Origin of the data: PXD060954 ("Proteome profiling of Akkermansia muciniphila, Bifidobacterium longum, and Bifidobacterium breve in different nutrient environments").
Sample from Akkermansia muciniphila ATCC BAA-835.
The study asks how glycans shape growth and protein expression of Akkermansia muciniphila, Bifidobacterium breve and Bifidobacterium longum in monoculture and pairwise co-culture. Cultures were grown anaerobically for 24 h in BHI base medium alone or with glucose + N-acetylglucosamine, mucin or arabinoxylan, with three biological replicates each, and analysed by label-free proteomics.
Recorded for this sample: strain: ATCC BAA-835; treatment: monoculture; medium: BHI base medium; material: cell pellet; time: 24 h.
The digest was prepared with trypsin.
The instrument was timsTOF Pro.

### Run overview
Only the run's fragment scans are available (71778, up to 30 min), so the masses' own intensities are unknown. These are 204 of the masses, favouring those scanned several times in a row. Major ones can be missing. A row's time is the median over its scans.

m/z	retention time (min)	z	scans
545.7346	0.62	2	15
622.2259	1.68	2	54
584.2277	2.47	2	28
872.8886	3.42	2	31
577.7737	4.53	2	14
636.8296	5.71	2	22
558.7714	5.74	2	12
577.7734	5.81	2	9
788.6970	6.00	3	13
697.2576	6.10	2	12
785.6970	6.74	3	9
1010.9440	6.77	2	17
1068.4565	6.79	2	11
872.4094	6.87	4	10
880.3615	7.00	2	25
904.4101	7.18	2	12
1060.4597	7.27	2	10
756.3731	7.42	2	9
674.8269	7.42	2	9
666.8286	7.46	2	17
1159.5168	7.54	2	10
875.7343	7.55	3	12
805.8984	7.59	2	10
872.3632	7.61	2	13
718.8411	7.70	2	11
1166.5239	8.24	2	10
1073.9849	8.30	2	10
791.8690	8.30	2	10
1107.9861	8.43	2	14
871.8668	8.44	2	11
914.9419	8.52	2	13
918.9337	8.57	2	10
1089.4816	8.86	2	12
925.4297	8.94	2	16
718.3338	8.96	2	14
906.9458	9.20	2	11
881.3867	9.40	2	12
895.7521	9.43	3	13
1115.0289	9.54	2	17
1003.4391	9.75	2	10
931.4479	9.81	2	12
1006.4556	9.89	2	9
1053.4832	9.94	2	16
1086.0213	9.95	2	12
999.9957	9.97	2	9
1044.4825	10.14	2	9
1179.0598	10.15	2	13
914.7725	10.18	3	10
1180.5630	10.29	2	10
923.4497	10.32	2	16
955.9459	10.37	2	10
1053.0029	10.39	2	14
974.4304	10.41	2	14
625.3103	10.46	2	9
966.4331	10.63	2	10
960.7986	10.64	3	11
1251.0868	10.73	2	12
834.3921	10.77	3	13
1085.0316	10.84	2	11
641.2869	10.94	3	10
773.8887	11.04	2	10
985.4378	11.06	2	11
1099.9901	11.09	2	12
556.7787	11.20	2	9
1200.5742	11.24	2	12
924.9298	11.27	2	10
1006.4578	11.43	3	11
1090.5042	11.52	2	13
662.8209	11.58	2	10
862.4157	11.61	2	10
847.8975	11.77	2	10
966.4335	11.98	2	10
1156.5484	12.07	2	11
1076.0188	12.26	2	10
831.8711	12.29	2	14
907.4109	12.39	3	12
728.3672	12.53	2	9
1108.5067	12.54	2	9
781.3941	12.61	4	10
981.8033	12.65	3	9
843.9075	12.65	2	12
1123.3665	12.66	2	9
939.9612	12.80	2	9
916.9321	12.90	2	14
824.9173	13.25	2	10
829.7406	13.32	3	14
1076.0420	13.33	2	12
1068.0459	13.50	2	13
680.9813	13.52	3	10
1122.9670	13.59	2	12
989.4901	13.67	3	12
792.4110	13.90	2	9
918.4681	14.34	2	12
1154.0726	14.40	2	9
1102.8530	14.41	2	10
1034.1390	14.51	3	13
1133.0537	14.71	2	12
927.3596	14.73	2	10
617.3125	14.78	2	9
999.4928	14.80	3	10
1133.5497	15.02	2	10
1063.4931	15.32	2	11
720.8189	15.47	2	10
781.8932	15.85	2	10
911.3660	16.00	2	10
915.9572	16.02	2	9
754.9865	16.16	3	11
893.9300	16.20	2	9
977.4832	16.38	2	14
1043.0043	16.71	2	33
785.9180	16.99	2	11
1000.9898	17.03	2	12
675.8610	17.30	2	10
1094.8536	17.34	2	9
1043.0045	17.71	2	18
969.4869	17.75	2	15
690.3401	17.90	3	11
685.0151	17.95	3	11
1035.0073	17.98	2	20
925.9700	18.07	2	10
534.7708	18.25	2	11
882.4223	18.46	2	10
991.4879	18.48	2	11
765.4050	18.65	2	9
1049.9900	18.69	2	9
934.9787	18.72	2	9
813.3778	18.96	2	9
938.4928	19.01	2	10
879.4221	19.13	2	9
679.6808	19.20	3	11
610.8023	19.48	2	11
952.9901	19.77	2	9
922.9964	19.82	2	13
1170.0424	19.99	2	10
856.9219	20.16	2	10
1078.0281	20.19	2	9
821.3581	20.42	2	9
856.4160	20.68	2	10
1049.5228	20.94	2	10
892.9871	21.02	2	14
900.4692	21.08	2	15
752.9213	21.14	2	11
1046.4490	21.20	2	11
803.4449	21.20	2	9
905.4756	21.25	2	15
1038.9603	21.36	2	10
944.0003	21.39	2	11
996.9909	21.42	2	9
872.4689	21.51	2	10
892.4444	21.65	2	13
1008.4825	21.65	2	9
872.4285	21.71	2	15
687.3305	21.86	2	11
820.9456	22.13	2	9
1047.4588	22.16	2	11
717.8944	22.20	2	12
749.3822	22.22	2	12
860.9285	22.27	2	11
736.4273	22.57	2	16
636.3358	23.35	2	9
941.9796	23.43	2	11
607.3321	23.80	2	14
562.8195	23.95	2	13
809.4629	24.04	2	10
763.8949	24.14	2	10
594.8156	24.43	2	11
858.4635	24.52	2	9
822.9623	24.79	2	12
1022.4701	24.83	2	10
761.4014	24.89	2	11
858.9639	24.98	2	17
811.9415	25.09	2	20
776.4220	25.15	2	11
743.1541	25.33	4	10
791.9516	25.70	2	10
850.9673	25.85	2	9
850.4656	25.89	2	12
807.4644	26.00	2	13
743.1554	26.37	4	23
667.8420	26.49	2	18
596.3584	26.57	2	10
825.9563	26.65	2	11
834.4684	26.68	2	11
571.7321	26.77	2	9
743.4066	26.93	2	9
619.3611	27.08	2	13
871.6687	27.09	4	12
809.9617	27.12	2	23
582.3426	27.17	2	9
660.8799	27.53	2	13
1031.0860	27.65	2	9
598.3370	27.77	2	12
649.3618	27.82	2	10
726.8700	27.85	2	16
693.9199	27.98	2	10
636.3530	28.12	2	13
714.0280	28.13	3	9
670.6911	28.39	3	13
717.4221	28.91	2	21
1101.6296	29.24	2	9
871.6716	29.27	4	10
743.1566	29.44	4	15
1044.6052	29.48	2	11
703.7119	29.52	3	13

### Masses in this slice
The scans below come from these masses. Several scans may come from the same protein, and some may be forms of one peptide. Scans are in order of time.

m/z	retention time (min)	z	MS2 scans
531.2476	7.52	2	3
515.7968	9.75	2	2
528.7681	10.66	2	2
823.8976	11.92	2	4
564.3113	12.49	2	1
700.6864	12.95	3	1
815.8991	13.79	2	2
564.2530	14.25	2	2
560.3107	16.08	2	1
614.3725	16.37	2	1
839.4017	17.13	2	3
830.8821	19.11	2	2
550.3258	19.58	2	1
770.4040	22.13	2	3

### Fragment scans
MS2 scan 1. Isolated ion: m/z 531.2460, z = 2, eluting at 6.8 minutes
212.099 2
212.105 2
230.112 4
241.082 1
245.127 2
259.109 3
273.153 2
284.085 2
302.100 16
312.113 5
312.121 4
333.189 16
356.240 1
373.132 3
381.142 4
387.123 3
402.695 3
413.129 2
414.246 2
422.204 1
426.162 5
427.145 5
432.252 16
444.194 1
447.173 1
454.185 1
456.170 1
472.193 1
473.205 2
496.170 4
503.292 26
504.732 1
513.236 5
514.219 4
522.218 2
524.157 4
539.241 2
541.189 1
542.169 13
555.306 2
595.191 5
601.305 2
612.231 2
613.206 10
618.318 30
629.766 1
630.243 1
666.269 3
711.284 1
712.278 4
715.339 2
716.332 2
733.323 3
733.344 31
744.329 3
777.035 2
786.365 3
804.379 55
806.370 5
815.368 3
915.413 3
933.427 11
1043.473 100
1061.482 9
Proposed peptides: {"QEADDAVASR": "99%"}
Protein: Secretion protein HlyD family protein (Amuc_1382, B2UKT3)
Explained peaks:
804.379,y8
733.344,y7
618.318,y6
503.292,y5
302.100,internal ADD
333.189,y3
432.252,y4
542.169,b5-NH3
933.427,y9
613.206,b6-NH3
1061.482,parent
426.162,b4-H2O
427.145,b4-NH3
312.121,b3-NH3
712.278,b7-NH3
230.112,a2
373.132,internal ADDA
786.365,y8-H2O
402.695,y8++
915.413,y9-H2O
414.246,y4-H2O
245.127,y2-NH3
715.339,y7-H2O
716.332,y7-NH3
612.231,b6-H2O
630.243,b6
241.082,b2-NH3
541.189,b5-H2O
711.284,b7-H2O

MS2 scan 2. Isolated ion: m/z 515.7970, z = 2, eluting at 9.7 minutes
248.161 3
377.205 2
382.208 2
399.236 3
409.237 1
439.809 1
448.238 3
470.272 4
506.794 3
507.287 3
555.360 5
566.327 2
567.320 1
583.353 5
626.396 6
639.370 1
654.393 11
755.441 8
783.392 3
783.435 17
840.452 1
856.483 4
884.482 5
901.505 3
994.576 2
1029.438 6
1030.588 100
Proposed peptides: {"RLEALAETK": "99%"}
Protein: Secretion protein HlyD family protein (Amuc_1382, B2UKT3)
Explained peaks:
1030.588,parent
783.435,b7
654.393,b6
755.441,a7
626.396,a6
555.360,a5
884.482,b8
583.353,b5
856.483,y8-H2O
470.272,b4
248.161,y2
448.238,y4
507.287,parent-NH3++
506.794,parent-H2O++
399.236,b3
377.205,y3
566.327,b5-NH3
382.208,b3-NH3

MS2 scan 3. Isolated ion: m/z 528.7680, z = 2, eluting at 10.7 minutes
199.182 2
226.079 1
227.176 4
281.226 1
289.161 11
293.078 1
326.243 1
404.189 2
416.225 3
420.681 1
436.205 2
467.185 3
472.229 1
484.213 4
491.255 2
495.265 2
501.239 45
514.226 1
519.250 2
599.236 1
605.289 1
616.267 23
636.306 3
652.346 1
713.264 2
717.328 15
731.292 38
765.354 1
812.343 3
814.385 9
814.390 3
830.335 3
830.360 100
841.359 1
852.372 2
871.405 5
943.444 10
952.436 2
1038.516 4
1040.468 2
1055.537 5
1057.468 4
Proposed peptides: {"IIVDDPDNR": "99%"}
Protein: Secretion protein HlyD family protein (Amuc_1382, B2UKT3)
Explained peaks:
830.360,y7
501.239,y4
731.292,y6
616.267,y5
289.161,y2
943.444,y8
227.176,b2
484.213,y4-NH3
812.343,y7-H2O
404.189,y3
199.182,a2
326.243,b3
599.236,y5-NH3
472.229,y8++

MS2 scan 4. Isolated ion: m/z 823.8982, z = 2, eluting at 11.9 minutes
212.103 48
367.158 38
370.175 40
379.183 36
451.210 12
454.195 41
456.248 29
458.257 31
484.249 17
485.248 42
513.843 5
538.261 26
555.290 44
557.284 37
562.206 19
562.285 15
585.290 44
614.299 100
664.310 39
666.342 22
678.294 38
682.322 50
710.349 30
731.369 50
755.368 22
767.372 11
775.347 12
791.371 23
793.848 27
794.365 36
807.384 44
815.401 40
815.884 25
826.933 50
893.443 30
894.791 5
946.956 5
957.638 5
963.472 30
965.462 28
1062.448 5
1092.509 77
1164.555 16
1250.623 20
Proposed peptides: {"ANVQAAEATLNNAGM(ox)R": "90%"}
Protein: Secretion protein HlyD family protein (Amuc_1382, B2UKT3)
Explained peaks:
614.299,y6-CH4SO
1092.509,y10
731.369,y14++
555.290,b6
815.401,parent-NH3++
678.294,y6
963.472,y9
538.261,b6-NH3
791.371,y7
755.368,b8
1250.623,b13-H2O
484.249,b5

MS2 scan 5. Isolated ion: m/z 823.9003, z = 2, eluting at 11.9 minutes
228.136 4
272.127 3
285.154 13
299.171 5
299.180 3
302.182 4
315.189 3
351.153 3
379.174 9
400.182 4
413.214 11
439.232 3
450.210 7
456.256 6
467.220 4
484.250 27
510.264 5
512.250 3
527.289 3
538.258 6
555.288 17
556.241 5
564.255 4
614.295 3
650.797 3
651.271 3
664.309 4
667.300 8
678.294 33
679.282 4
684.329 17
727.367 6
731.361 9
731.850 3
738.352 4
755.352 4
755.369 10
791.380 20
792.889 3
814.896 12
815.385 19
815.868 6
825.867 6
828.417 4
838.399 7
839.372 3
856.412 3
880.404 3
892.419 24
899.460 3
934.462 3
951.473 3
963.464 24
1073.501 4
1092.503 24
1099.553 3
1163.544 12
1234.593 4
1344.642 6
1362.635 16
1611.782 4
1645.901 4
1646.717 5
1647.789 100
Same precursor as scan 4 and at about the same time. The peaks in common include scan 4's b5, b6, b8, y6, y7, y9, y10 and y14++.
Proposed peptides: {"ANVQAAEATLNNAGM(ox)R": "99%"}
Protein: Secretion protein HlyD family protein (Amuc_1382, B2UKT3)
Explained peaks:
678.294,y6
484.250,b5
1092.503,y10
963.464,y9
892.419,y8
791.380,y7
815.385,parent-NH3++
684.329,b7
555.288,b6
1362.635,y13
285.154,b3
1163.544,y11
814.896,parent-H2O++
413.214,b4
755.369,b8
379.174,y3
731.361,y14++
667.300,b7-NH3
450.210,y4
838.399,b9-H2O
538.258,b6-NH3
1344.642,y13-H2O
456.256,a5
727.367,a8
299.171,internal VQA
467.220,b5-NH3
400.182,internal QAAE
564.255,y5
1234.593,y12
828.417,a9
527.289,a6
951.473,b10-H2O
856.412,b9
899.460,y9-CH4SO
614.295,y6-CH4SO

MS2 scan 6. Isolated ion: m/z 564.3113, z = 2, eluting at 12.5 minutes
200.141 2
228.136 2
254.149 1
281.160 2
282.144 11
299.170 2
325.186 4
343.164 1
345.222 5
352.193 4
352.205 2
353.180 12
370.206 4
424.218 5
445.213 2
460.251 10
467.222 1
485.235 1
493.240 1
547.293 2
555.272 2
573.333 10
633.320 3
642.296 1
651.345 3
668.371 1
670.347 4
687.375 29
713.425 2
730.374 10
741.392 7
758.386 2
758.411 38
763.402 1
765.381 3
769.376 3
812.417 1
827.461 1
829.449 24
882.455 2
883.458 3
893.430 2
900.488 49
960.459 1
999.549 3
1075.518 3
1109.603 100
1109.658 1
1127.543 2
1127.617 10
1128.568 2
Proposed peptides: {"QVAAANLDVAR": "99%"}
Protein: Secretion protein HlyD family protein (Amuc_1382, B2UKT3)
Explained peaks:
900.488,y9
758.411,y7
687.375,y6
829.449,y8
353.180,b4-NH3
282.144,b3-NH3
460.251,y4
573.333,y5
1127.617,parent
741.392,y7-NH3
424.218,b5-NH3
345.222,y3
370.206,b4
670.347,y6-NH3
352.193,b4-H2O
765.381,b8-H2O
999.549,y10
883.458,y9-NH3
651.345,b7-NH3
200.141,a2
281.160,b3-H2O
299.170,b3
228.136,b2
882.455,b9
812.417,y8-NH3
668.371,b7

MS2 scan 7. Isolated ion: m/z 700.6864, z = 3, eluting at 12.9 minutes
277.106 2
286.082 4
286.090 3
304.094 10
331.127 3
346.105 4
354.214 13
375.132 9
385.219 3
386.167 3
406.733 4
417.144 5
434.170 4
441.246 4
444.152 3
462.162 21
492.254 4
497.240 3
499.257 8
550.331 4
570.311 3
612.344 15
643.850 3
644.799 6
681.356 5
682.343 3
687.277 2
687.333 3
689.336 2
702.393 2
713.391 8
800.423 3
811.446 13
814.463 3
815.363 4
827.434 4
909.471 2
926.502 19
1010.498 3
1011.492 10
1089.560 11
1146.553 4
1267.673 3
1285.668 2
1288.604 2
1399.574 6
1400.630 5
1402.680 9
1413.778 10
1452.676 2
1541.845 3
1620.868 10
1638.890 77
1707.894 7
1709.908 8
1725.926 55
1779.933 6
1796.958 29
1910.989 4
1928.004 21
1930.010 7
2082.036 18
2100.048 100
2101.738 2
Proposed peptides: {"GDMASPQKPVYNISLNHTK": "60%", "GDMASPQKPVYNLSLNHTK": "35%"}
Protein: Secretion protein HlyD family protein (Amuc_1382, B2UKT3)
Explained peaks for the leading candidate:
2100.048,parent
1638.890,y14
1725.926,y15
1796.958,y16
462.162,b5
1928.004,y17
926.502,y8
612.344,y5
354.214,internal PQK
811.446,y14-NH3++
1089.560,y9
1413.778,y12
304.094,b3
1011.492,b10
1620.868,y14-H2O
375.132,b4
499.257,y4
713.391,internal PQKPVY
1707.894,y15-H2O
644.799,b12++
1779.933,y16-NH3
681.356,y6-H2O
1910.989,y17-NH3
441.246,internal SPQK
550.331,internal PQKPV
434.170,a5
815.363,b8
406.733,y7++
286.082,b3-H2O
1267.673,y11-H2O
444.152,b5-H2O
385.219,y3
682.343,y6-NH3
497.240,b10-H2O++
1541.845,y13
687.277,b7
909.471,y8-NH3
1288.604,b12
1285.668,y11

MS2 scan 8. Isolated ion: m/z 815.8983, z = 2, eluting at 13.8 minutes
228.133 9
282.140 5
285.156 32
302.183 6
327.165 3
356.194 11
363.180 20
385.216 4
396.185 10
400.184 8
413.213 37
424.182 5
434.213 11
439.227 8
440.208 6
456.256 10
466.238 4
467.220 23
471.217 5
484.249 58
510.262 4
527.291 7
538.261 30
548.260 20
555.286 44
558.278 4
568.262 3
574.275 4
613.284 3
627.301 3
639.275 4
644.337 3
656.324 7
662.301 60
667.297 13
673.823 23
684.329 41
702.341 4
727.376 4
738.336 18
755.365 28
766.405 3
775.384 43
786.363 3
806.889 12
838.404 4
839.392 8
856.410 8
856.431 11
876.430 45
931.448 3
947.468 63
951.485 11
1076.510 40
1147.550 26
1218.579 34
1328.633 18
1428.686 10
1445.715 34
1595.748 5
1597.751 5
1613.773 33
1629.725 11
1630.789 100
Relative to scan 4, the neutral mass is about 16.00 Da lighter. The peaks in common include scan 4's b5, b6 and b8. Shifted by that mass: that scan's y6 to 662.301, y7 to 775.384, y9 to 947.468, y10 to 1076.510.
Proposed peptides: {"ANVQAAEATLNNAGMR": "99%"}
Protein: Secretion protein HlyD family protein (Amuc_1382, B2UKT3)
Explained peaks:
1630.789,parent
947.468,y9
662.301,y6
484.249,b5
876.430,y8
555.286,b6
775.384,y7
684.329,b7
1076.510,y10
413.213,b4
1445.715,y14
1218.579,y12
285.156,b3
538.261,b6-NH3
755.365,b8
1147.550,y11
673.823,y13++
467.220,b5-NH3
548.260,y5
363.180,y3
738.336,b8-NH3
1328.633,y13-H2O
667.297,b7-NH3
806.889,parent-H2O++
434.213,y4
951.485,b10-H2O
396.185,b4-NH3
456.256,a5
1428.686,y14-NH3
228.133,internal VQ
839.392,b9-NH3
856.410,b9
527.291,a6
385.216,a4
574.275,y11++
838.404,b9-H2O
466.238,b5-H2O

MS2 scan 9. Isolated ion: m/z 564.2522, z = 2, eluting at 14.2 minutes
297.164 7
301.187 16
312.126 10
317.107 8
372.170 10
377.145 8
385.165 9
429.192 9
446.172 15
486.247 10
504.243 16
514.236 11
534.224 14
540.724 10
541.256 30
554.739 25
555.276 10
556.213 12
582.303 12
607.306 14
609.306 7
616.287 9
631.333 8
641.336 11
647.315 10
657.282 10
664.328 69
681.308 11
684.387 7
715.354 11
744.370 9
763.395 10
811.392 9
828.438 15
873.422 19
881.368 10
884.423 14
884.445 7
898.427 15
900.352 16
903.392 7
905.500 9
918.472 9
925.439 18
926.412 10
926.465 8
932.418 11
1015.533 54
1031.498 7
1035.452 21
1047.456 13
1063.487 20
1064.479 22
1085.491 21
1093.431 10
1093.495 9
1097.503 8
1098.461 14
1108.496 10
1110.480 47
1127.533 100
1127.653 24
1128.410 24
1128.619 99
Proposed peptides: {"NDSFPDTGFK": "90%"}
Protein: Secretion protein HlyD family protein (Amuc_1382, B2UKT3)
Explained peaks:
664.328,y6
446.172,b4-H2O
898.427,y8
647.315,y6-NH3
811.392,y7
317.107,b3

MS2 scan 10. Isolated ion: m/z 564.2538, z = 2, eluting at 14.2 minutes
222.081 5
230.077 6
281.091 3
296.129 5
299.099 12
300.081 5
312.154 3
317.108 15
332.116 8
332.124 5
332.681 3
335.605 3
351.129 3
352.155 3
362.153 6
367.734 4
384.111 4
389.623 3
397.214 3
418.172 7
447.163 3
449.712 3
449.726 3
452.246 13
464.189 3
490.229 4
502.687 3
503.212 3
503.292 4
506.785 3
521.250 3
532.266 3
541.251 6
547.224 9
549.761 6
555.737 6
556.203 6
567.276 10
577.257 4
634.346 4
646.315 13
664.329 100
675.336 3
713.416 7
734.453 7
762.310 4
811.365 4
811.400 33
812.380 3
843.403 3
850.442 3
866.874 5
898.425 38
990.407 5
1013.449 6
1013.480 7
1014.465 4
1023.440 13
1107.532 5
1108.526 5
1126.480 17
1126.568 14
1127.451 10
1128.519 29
Same precursor as scan 9 and at about the same time. The peaks in common include scan 9's b3, y6, y7 and y8.
Proposed peptides: {"NDSFPDTGFK": "99%"}
Protein: Secretion protein HlyD family protein (Amuc_1382, B2UKT3)
Explained peaks:
664.329,y6
898.425,y8
811.400,y7
317.108,b3
646.315,y6-H2O
452.246,y4
299.099,b3-H2O
567.276,y5
1013.449,y9
230.077,b2
555.737,parent-NH3++
300.081,b3-NH3
449.712,y8++

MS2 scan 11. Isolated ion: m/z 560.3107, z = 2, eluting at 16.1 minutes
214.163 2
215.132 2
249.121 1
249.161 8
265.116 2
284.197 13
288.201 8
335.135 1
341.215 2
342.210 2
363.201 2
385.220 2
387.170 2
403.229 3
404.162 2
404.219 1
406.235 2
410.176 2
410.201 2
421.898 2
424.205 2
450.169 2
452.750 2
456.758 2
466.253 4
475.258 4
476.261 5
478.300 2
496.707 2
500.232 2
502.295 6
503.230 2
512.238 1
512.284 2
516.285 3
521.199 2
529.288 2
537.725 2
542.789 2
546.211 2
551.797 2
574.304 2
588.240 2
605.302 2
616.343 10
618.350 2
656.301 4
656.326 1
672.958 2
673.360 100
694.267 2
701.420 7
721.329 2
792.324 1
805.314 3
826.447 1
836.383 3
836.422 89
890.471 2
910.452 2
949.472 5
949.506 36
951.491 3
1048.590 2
Proposed peptides: {"AVLYGNVDLR": "99%"}
Protein: Secretion protein HlyD family protein (Amuc_1382, B2UKT3)
Explained peaks:
673.360,y6
836.422,y7
949.506,y8
284.197,b3
616.343,y5
288.201,y2
502.295,y4
466.253,y8-H2O++
475.258,y8++
516.285,y9-NH3++
403.229,y3
410.201,y7-NH3++
551.797,parent-NH3++
1048.590,y9
385.220,y3-H2O
656.326,y6-NH3
335.135,internal YGN

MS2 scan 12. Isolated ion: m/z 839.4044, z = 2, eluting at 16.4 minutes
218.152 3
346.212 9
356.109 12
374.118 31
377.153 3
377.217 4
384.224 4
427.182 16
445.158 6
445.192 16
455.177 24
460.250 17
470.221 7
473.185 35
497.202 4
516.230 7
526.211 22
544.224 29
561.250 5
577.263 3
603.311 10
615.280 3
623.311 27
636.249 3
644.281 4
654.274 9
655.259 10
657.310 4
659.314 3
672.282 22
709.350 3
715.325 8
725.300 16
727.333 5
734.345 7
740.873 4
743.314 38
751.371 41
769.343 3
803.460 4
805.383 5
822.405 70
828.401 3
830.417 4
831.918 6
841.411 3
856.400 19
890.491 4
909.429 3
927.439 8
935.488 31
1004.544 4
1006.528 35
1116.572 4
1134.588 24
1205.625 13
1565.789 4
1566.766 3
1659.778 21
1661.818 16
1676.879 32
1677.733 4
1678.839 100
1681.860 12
Proposed peptides: {"EEDVAQALAQYNQAK": "99%"}
Protein: Secretion protein HlyD family protein (Amuc_1382, B2UKT3)
Explained peaks:
822.405,y7
751.371,y6
743.314,b7
473.185,b4
1006.528,y9
935.488,y8
374.118,b3
544.224,b5
623.311,y5
1134.588,y10
455.177,b4-H2O
526.211,b5-H2O
672.282,b6
856.400,b8
460.250,y4
445.192,a4
725.300,b7-H2O
1205.625,y11
356.109,b3-H2O
655.259,b6-NH3
603.311,y11++
654.274,b6-H2O
346.212,y3
927.439,b9
715.325,a7
734.345,y6-NH3
516.230,a5
805.383,y7-NH3
384.224,internal AQAL
909.429,b9-H2O
218.152,y2
828.401,a8

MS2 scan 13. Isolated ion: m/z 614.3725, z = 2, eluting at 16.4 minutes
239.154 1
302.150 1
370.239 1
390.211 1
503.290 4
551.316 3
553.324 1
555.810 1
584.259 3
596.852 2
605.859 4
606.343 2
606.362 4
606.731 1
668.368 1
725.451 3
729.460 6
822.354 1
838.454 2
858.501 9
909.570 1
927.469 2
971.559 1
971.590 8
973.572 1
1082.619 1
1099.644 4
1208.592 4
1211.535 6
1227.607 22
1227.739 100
Proposed peptides: {"KQLELLLAGSR": "99%"}
Protein: Secretion protein HlyD family protein (Amuc_1382, B2UKT3)
Explained peaks:
1227.739,parent
858.501,y8
971.590,y9
729.460,y7
606.362,parent-NH3++ isotope
1099.644,y10
605.859,parent-NH3++
503.290,y5
725.451,b6
239.154,b2-H2O
909.570,b8
302.150,y3-NH3
390.211,y4
370.239,b3
1082.619,y10-NH3

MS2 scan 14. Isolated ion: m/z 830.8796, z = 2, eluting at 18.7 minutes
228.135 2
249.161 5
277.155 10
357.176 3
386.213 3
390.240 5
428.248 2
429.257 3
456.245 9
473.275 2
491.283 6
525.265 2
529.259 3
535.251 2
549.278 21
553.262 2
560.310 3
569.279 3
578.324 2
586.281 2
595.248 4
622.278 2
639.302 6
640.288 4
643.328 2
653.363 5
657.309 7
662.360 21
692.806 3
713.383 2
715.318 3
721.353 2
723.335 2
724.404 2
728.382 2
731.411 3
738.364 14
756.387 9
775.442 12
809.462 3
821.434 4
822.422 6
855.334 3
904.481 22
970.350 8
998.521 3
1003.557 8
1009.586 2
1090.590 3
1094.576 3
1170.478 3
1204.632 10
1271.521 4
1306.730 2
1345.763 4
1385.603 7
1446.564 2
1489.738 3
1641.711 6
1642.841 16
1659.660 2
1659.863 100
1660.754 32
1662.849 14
Proposed peptides: {"YLLTSLDMESSC(cam)NK": "90%"}
Protein: Glycosyl transferase family 2 (Amuc_2094, B2UPM5)
Explained peaks:
1660.754,parent
277.155,b2
970.350,y8
491.283,b4
249.161,a2
390.240,b3
595.248,y5
1271.521,y11
692.806,y12++
1170.478,y10
560.310,b5-H2O
855.334,y7
473.275,b4-H2O
578.324,b5
Likely co-fragmented peptide: GIGEVNSVEIIYNPR (2+), giving b3 228.135, b4 357.176, y3 386.213, b5 456.245, y4 549.278, y5 662.360, b8 756.387, y6 775.442, y8 1003.557, y9 1090.590, y10 1204.632

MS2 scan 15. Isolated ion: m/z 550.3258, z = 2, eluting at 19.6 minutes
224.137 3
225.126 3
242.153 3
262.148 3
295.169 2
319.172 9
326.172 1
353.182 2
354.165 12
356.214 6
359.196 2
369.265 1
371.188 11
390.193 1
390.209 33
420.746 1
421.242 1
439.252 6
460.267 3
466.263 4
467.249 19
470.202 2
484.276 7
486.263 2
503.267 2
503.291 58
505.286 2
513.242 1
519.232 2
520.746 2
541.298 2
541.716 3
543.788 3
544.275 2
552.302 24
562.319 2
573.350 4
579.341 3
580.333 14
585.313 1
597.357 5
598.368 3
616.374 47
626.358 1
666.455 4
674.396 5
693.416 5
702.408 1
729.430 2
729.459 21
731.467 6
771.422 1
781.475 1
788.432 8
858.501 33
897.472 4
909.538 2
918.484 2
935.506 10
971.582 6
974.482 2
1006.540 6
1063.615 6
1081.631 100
Against scan 13, this peptide measures about 128.09 Da lighter. The peaks in common include that scan's y4, y5, y7, y8 and y9. Shifted by that mass: that scan's b3 to 242.153 (b2 here), b6 to 597.357 (b5 here), b8 to 781.475 (b7 here).
Proposed peptides: {"QLELLLAGSR": "99%"}
Protein: Secretion protein HlyD family protein (Amuc_1382, B2UKT3)
Explained peaks:
503.291,y5
616.374,y6
858.501,y8
390.209,y4
729.459,y7
467.249,b4-NH3
580.333,b5-NH3
354.165,b3-NH3
371.188,b3
319.172,y3
484.276,b4
971.582,y9
356.214,internal LEL
597.357,b5
693.416,b6-NH3
466.263,b4-H2O
262.148,y2
242.153,b2
598.368,y6-H2O
225.126,b2-NH3
224.137,b2-H2O
579.341,b5-H2O
353.182,b3-H2O
486.263,y5-NH3
420.746,y8-H2O++
781.475,b7
421.242,y8-NH3++

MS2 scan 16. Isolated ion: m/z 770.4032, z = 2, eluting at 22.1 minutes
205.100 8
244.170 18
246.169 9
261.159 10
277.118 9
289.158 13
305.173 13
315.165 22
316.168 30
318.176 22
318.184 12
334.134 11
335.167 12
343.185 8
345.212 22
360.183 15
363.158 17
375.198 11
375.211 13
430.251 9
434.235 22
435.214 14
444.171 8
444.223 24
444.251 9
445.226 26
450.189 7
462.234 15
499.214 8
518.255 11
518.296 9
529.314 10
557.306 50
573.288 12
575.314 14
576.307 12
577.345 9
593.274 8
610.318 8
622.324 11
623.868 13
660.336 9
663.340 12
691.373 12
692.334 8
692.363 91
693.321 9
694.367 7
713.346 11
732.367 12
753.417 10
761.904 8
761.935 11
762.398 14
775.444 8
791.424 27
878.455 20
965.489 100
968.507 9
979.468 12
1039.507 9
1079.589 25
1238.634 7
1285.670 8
Proposed peptides: {"GTVGFISSVAEFTPK": "99%"}
Protein: Secretion protein HlyD family protein (Amuc_1382, B2UKT3)
Explained peaks:
965.489,y9
692.363,y6
557.306,b6-H2O
791.424,y7
444.223,b5-H2O
315.165,b4
434.235,a5
345.212,y3
878.455,y8
244.170,y2
462.234,b5
575.314,b6
691.373,y13++
261.159,internal FI
277.118,internal EF
761.904,parent-NH3++

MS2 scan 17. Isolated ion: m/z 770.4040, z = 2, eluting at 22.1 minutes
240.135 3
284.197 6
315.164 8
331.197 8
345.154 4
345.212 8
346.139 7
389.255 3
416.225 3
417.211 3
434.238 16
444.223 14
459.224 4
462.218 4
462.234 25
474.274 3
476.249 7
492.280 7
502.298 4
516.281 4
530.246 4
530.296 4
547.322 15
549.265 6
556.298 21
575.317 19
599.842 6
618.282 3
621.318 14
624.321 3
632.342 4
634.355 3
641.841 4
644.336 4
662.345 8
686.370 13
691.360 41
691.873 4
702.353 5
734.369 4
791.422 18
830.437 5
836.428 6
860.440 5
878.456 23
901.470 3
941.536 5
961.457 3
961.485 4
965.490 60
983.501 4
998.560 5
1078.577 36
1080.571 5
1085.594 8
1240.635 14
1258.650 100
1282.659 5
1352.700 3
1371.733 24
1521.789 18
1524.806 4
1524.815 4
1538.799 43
Same precursor as scan 16 and at about the same time. Shared peaks include scan 16's b4, b5, b6, y3, y7, y8, y9 and y13++.
Proposed peptides: {"GTVGFISSVAEFTPK": "99%"}
Protein: Secretion protein HlyD family protein (Amuc_1382, B2UKT3)
Explained peaks:
965.490,y9
691.360,y13++
1078.577,y10
462.234,b5
878.456,y8
575.317,b6
791.422,y7
434.238,a5
547.322,a6
444.223,b5-H2O
621.318,y5
345.212,y3
315.164,b4
662.345,b7
492.280,y4
860.440,y8-H2O
1282.659,y12
830.437,b9-H2O
641.841,y12++
644.336,b7-H2O
901.470,b10-H2O
634.355,a7
474.274,y4-H2O
240.135,b3-H2O
Likely co-fragmented peptide: NALQQFFGPGFPSK (2+), giving y3 331.197, b6 702.353, y8 836.428, y12 1352.700

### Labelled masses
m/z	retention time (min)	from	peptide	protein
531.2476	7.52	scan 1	QEADDAVASR	Secretion protein HlyD family protein (B2UKT3)
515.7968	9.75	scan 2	RLEALAETK	Secretion protein HlyD family protein (B2UKT3)
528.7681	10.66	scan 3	IIVDDPDNR	Secretion protein HlyD family protein (B2UKT3)
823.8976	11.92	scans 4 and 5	ANVQAAEATLNNAGM(ox)R	Secretion protein HlyD family protein (B2UKT3)
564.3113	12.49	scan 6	QVAAANLDVAR	Secretion protein HlyD family protein (B2UKT3)
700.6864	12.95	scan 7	GDMASPQKPVYNISLNHTK (I or L uncertain)	Secretion protein HlyD family protein (B2UKT3)
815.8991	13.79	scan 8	ANVQAAEATLNNAGMR	Secretion protein HlyD family protein (B2UKT3)
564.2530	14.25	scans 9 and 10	NDSFPDTGFK	Secretion protein HlyD family protein (B2UKT3)
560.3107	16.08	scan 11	AVLYGNVDLR	Secretion protein HlyD family protein (B2UKT3)
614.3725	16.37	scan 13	KQLELLLAGSR	Secretion protein HlyD family protein (B2UKT3)
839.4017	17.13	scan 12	EEDVAQALAQYNQAK	Secretion protein HlyD family protein (B2UKT3)
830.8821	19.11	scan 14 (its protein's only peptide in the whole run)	YLLTSLDMESSC(cam)NK	Glycosyl transferase family 2 (B2UPM5) (rests on one peptide)
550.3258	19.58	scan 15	QLELLLAGSR	Secretion protein HlyD family protein (B2UKT3)
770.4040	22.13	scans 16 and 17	GTVGFISSVAEFTPK	Secretion protein HlyD family protein (B2UKT3)

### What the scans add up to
- Scans 1, 2, 3, 4, 5, 6, 7, 8, 9, 10, 11, 12, 13, 15, 16 and 17: 12 peptides of Secretion protein HlyD family protein (Amuc_1382, B2UKT3). These scans cover residues 33-42, 114-129, 132-140, 145-191, 222-240, 264-288 and 305-313 of its 340 residues.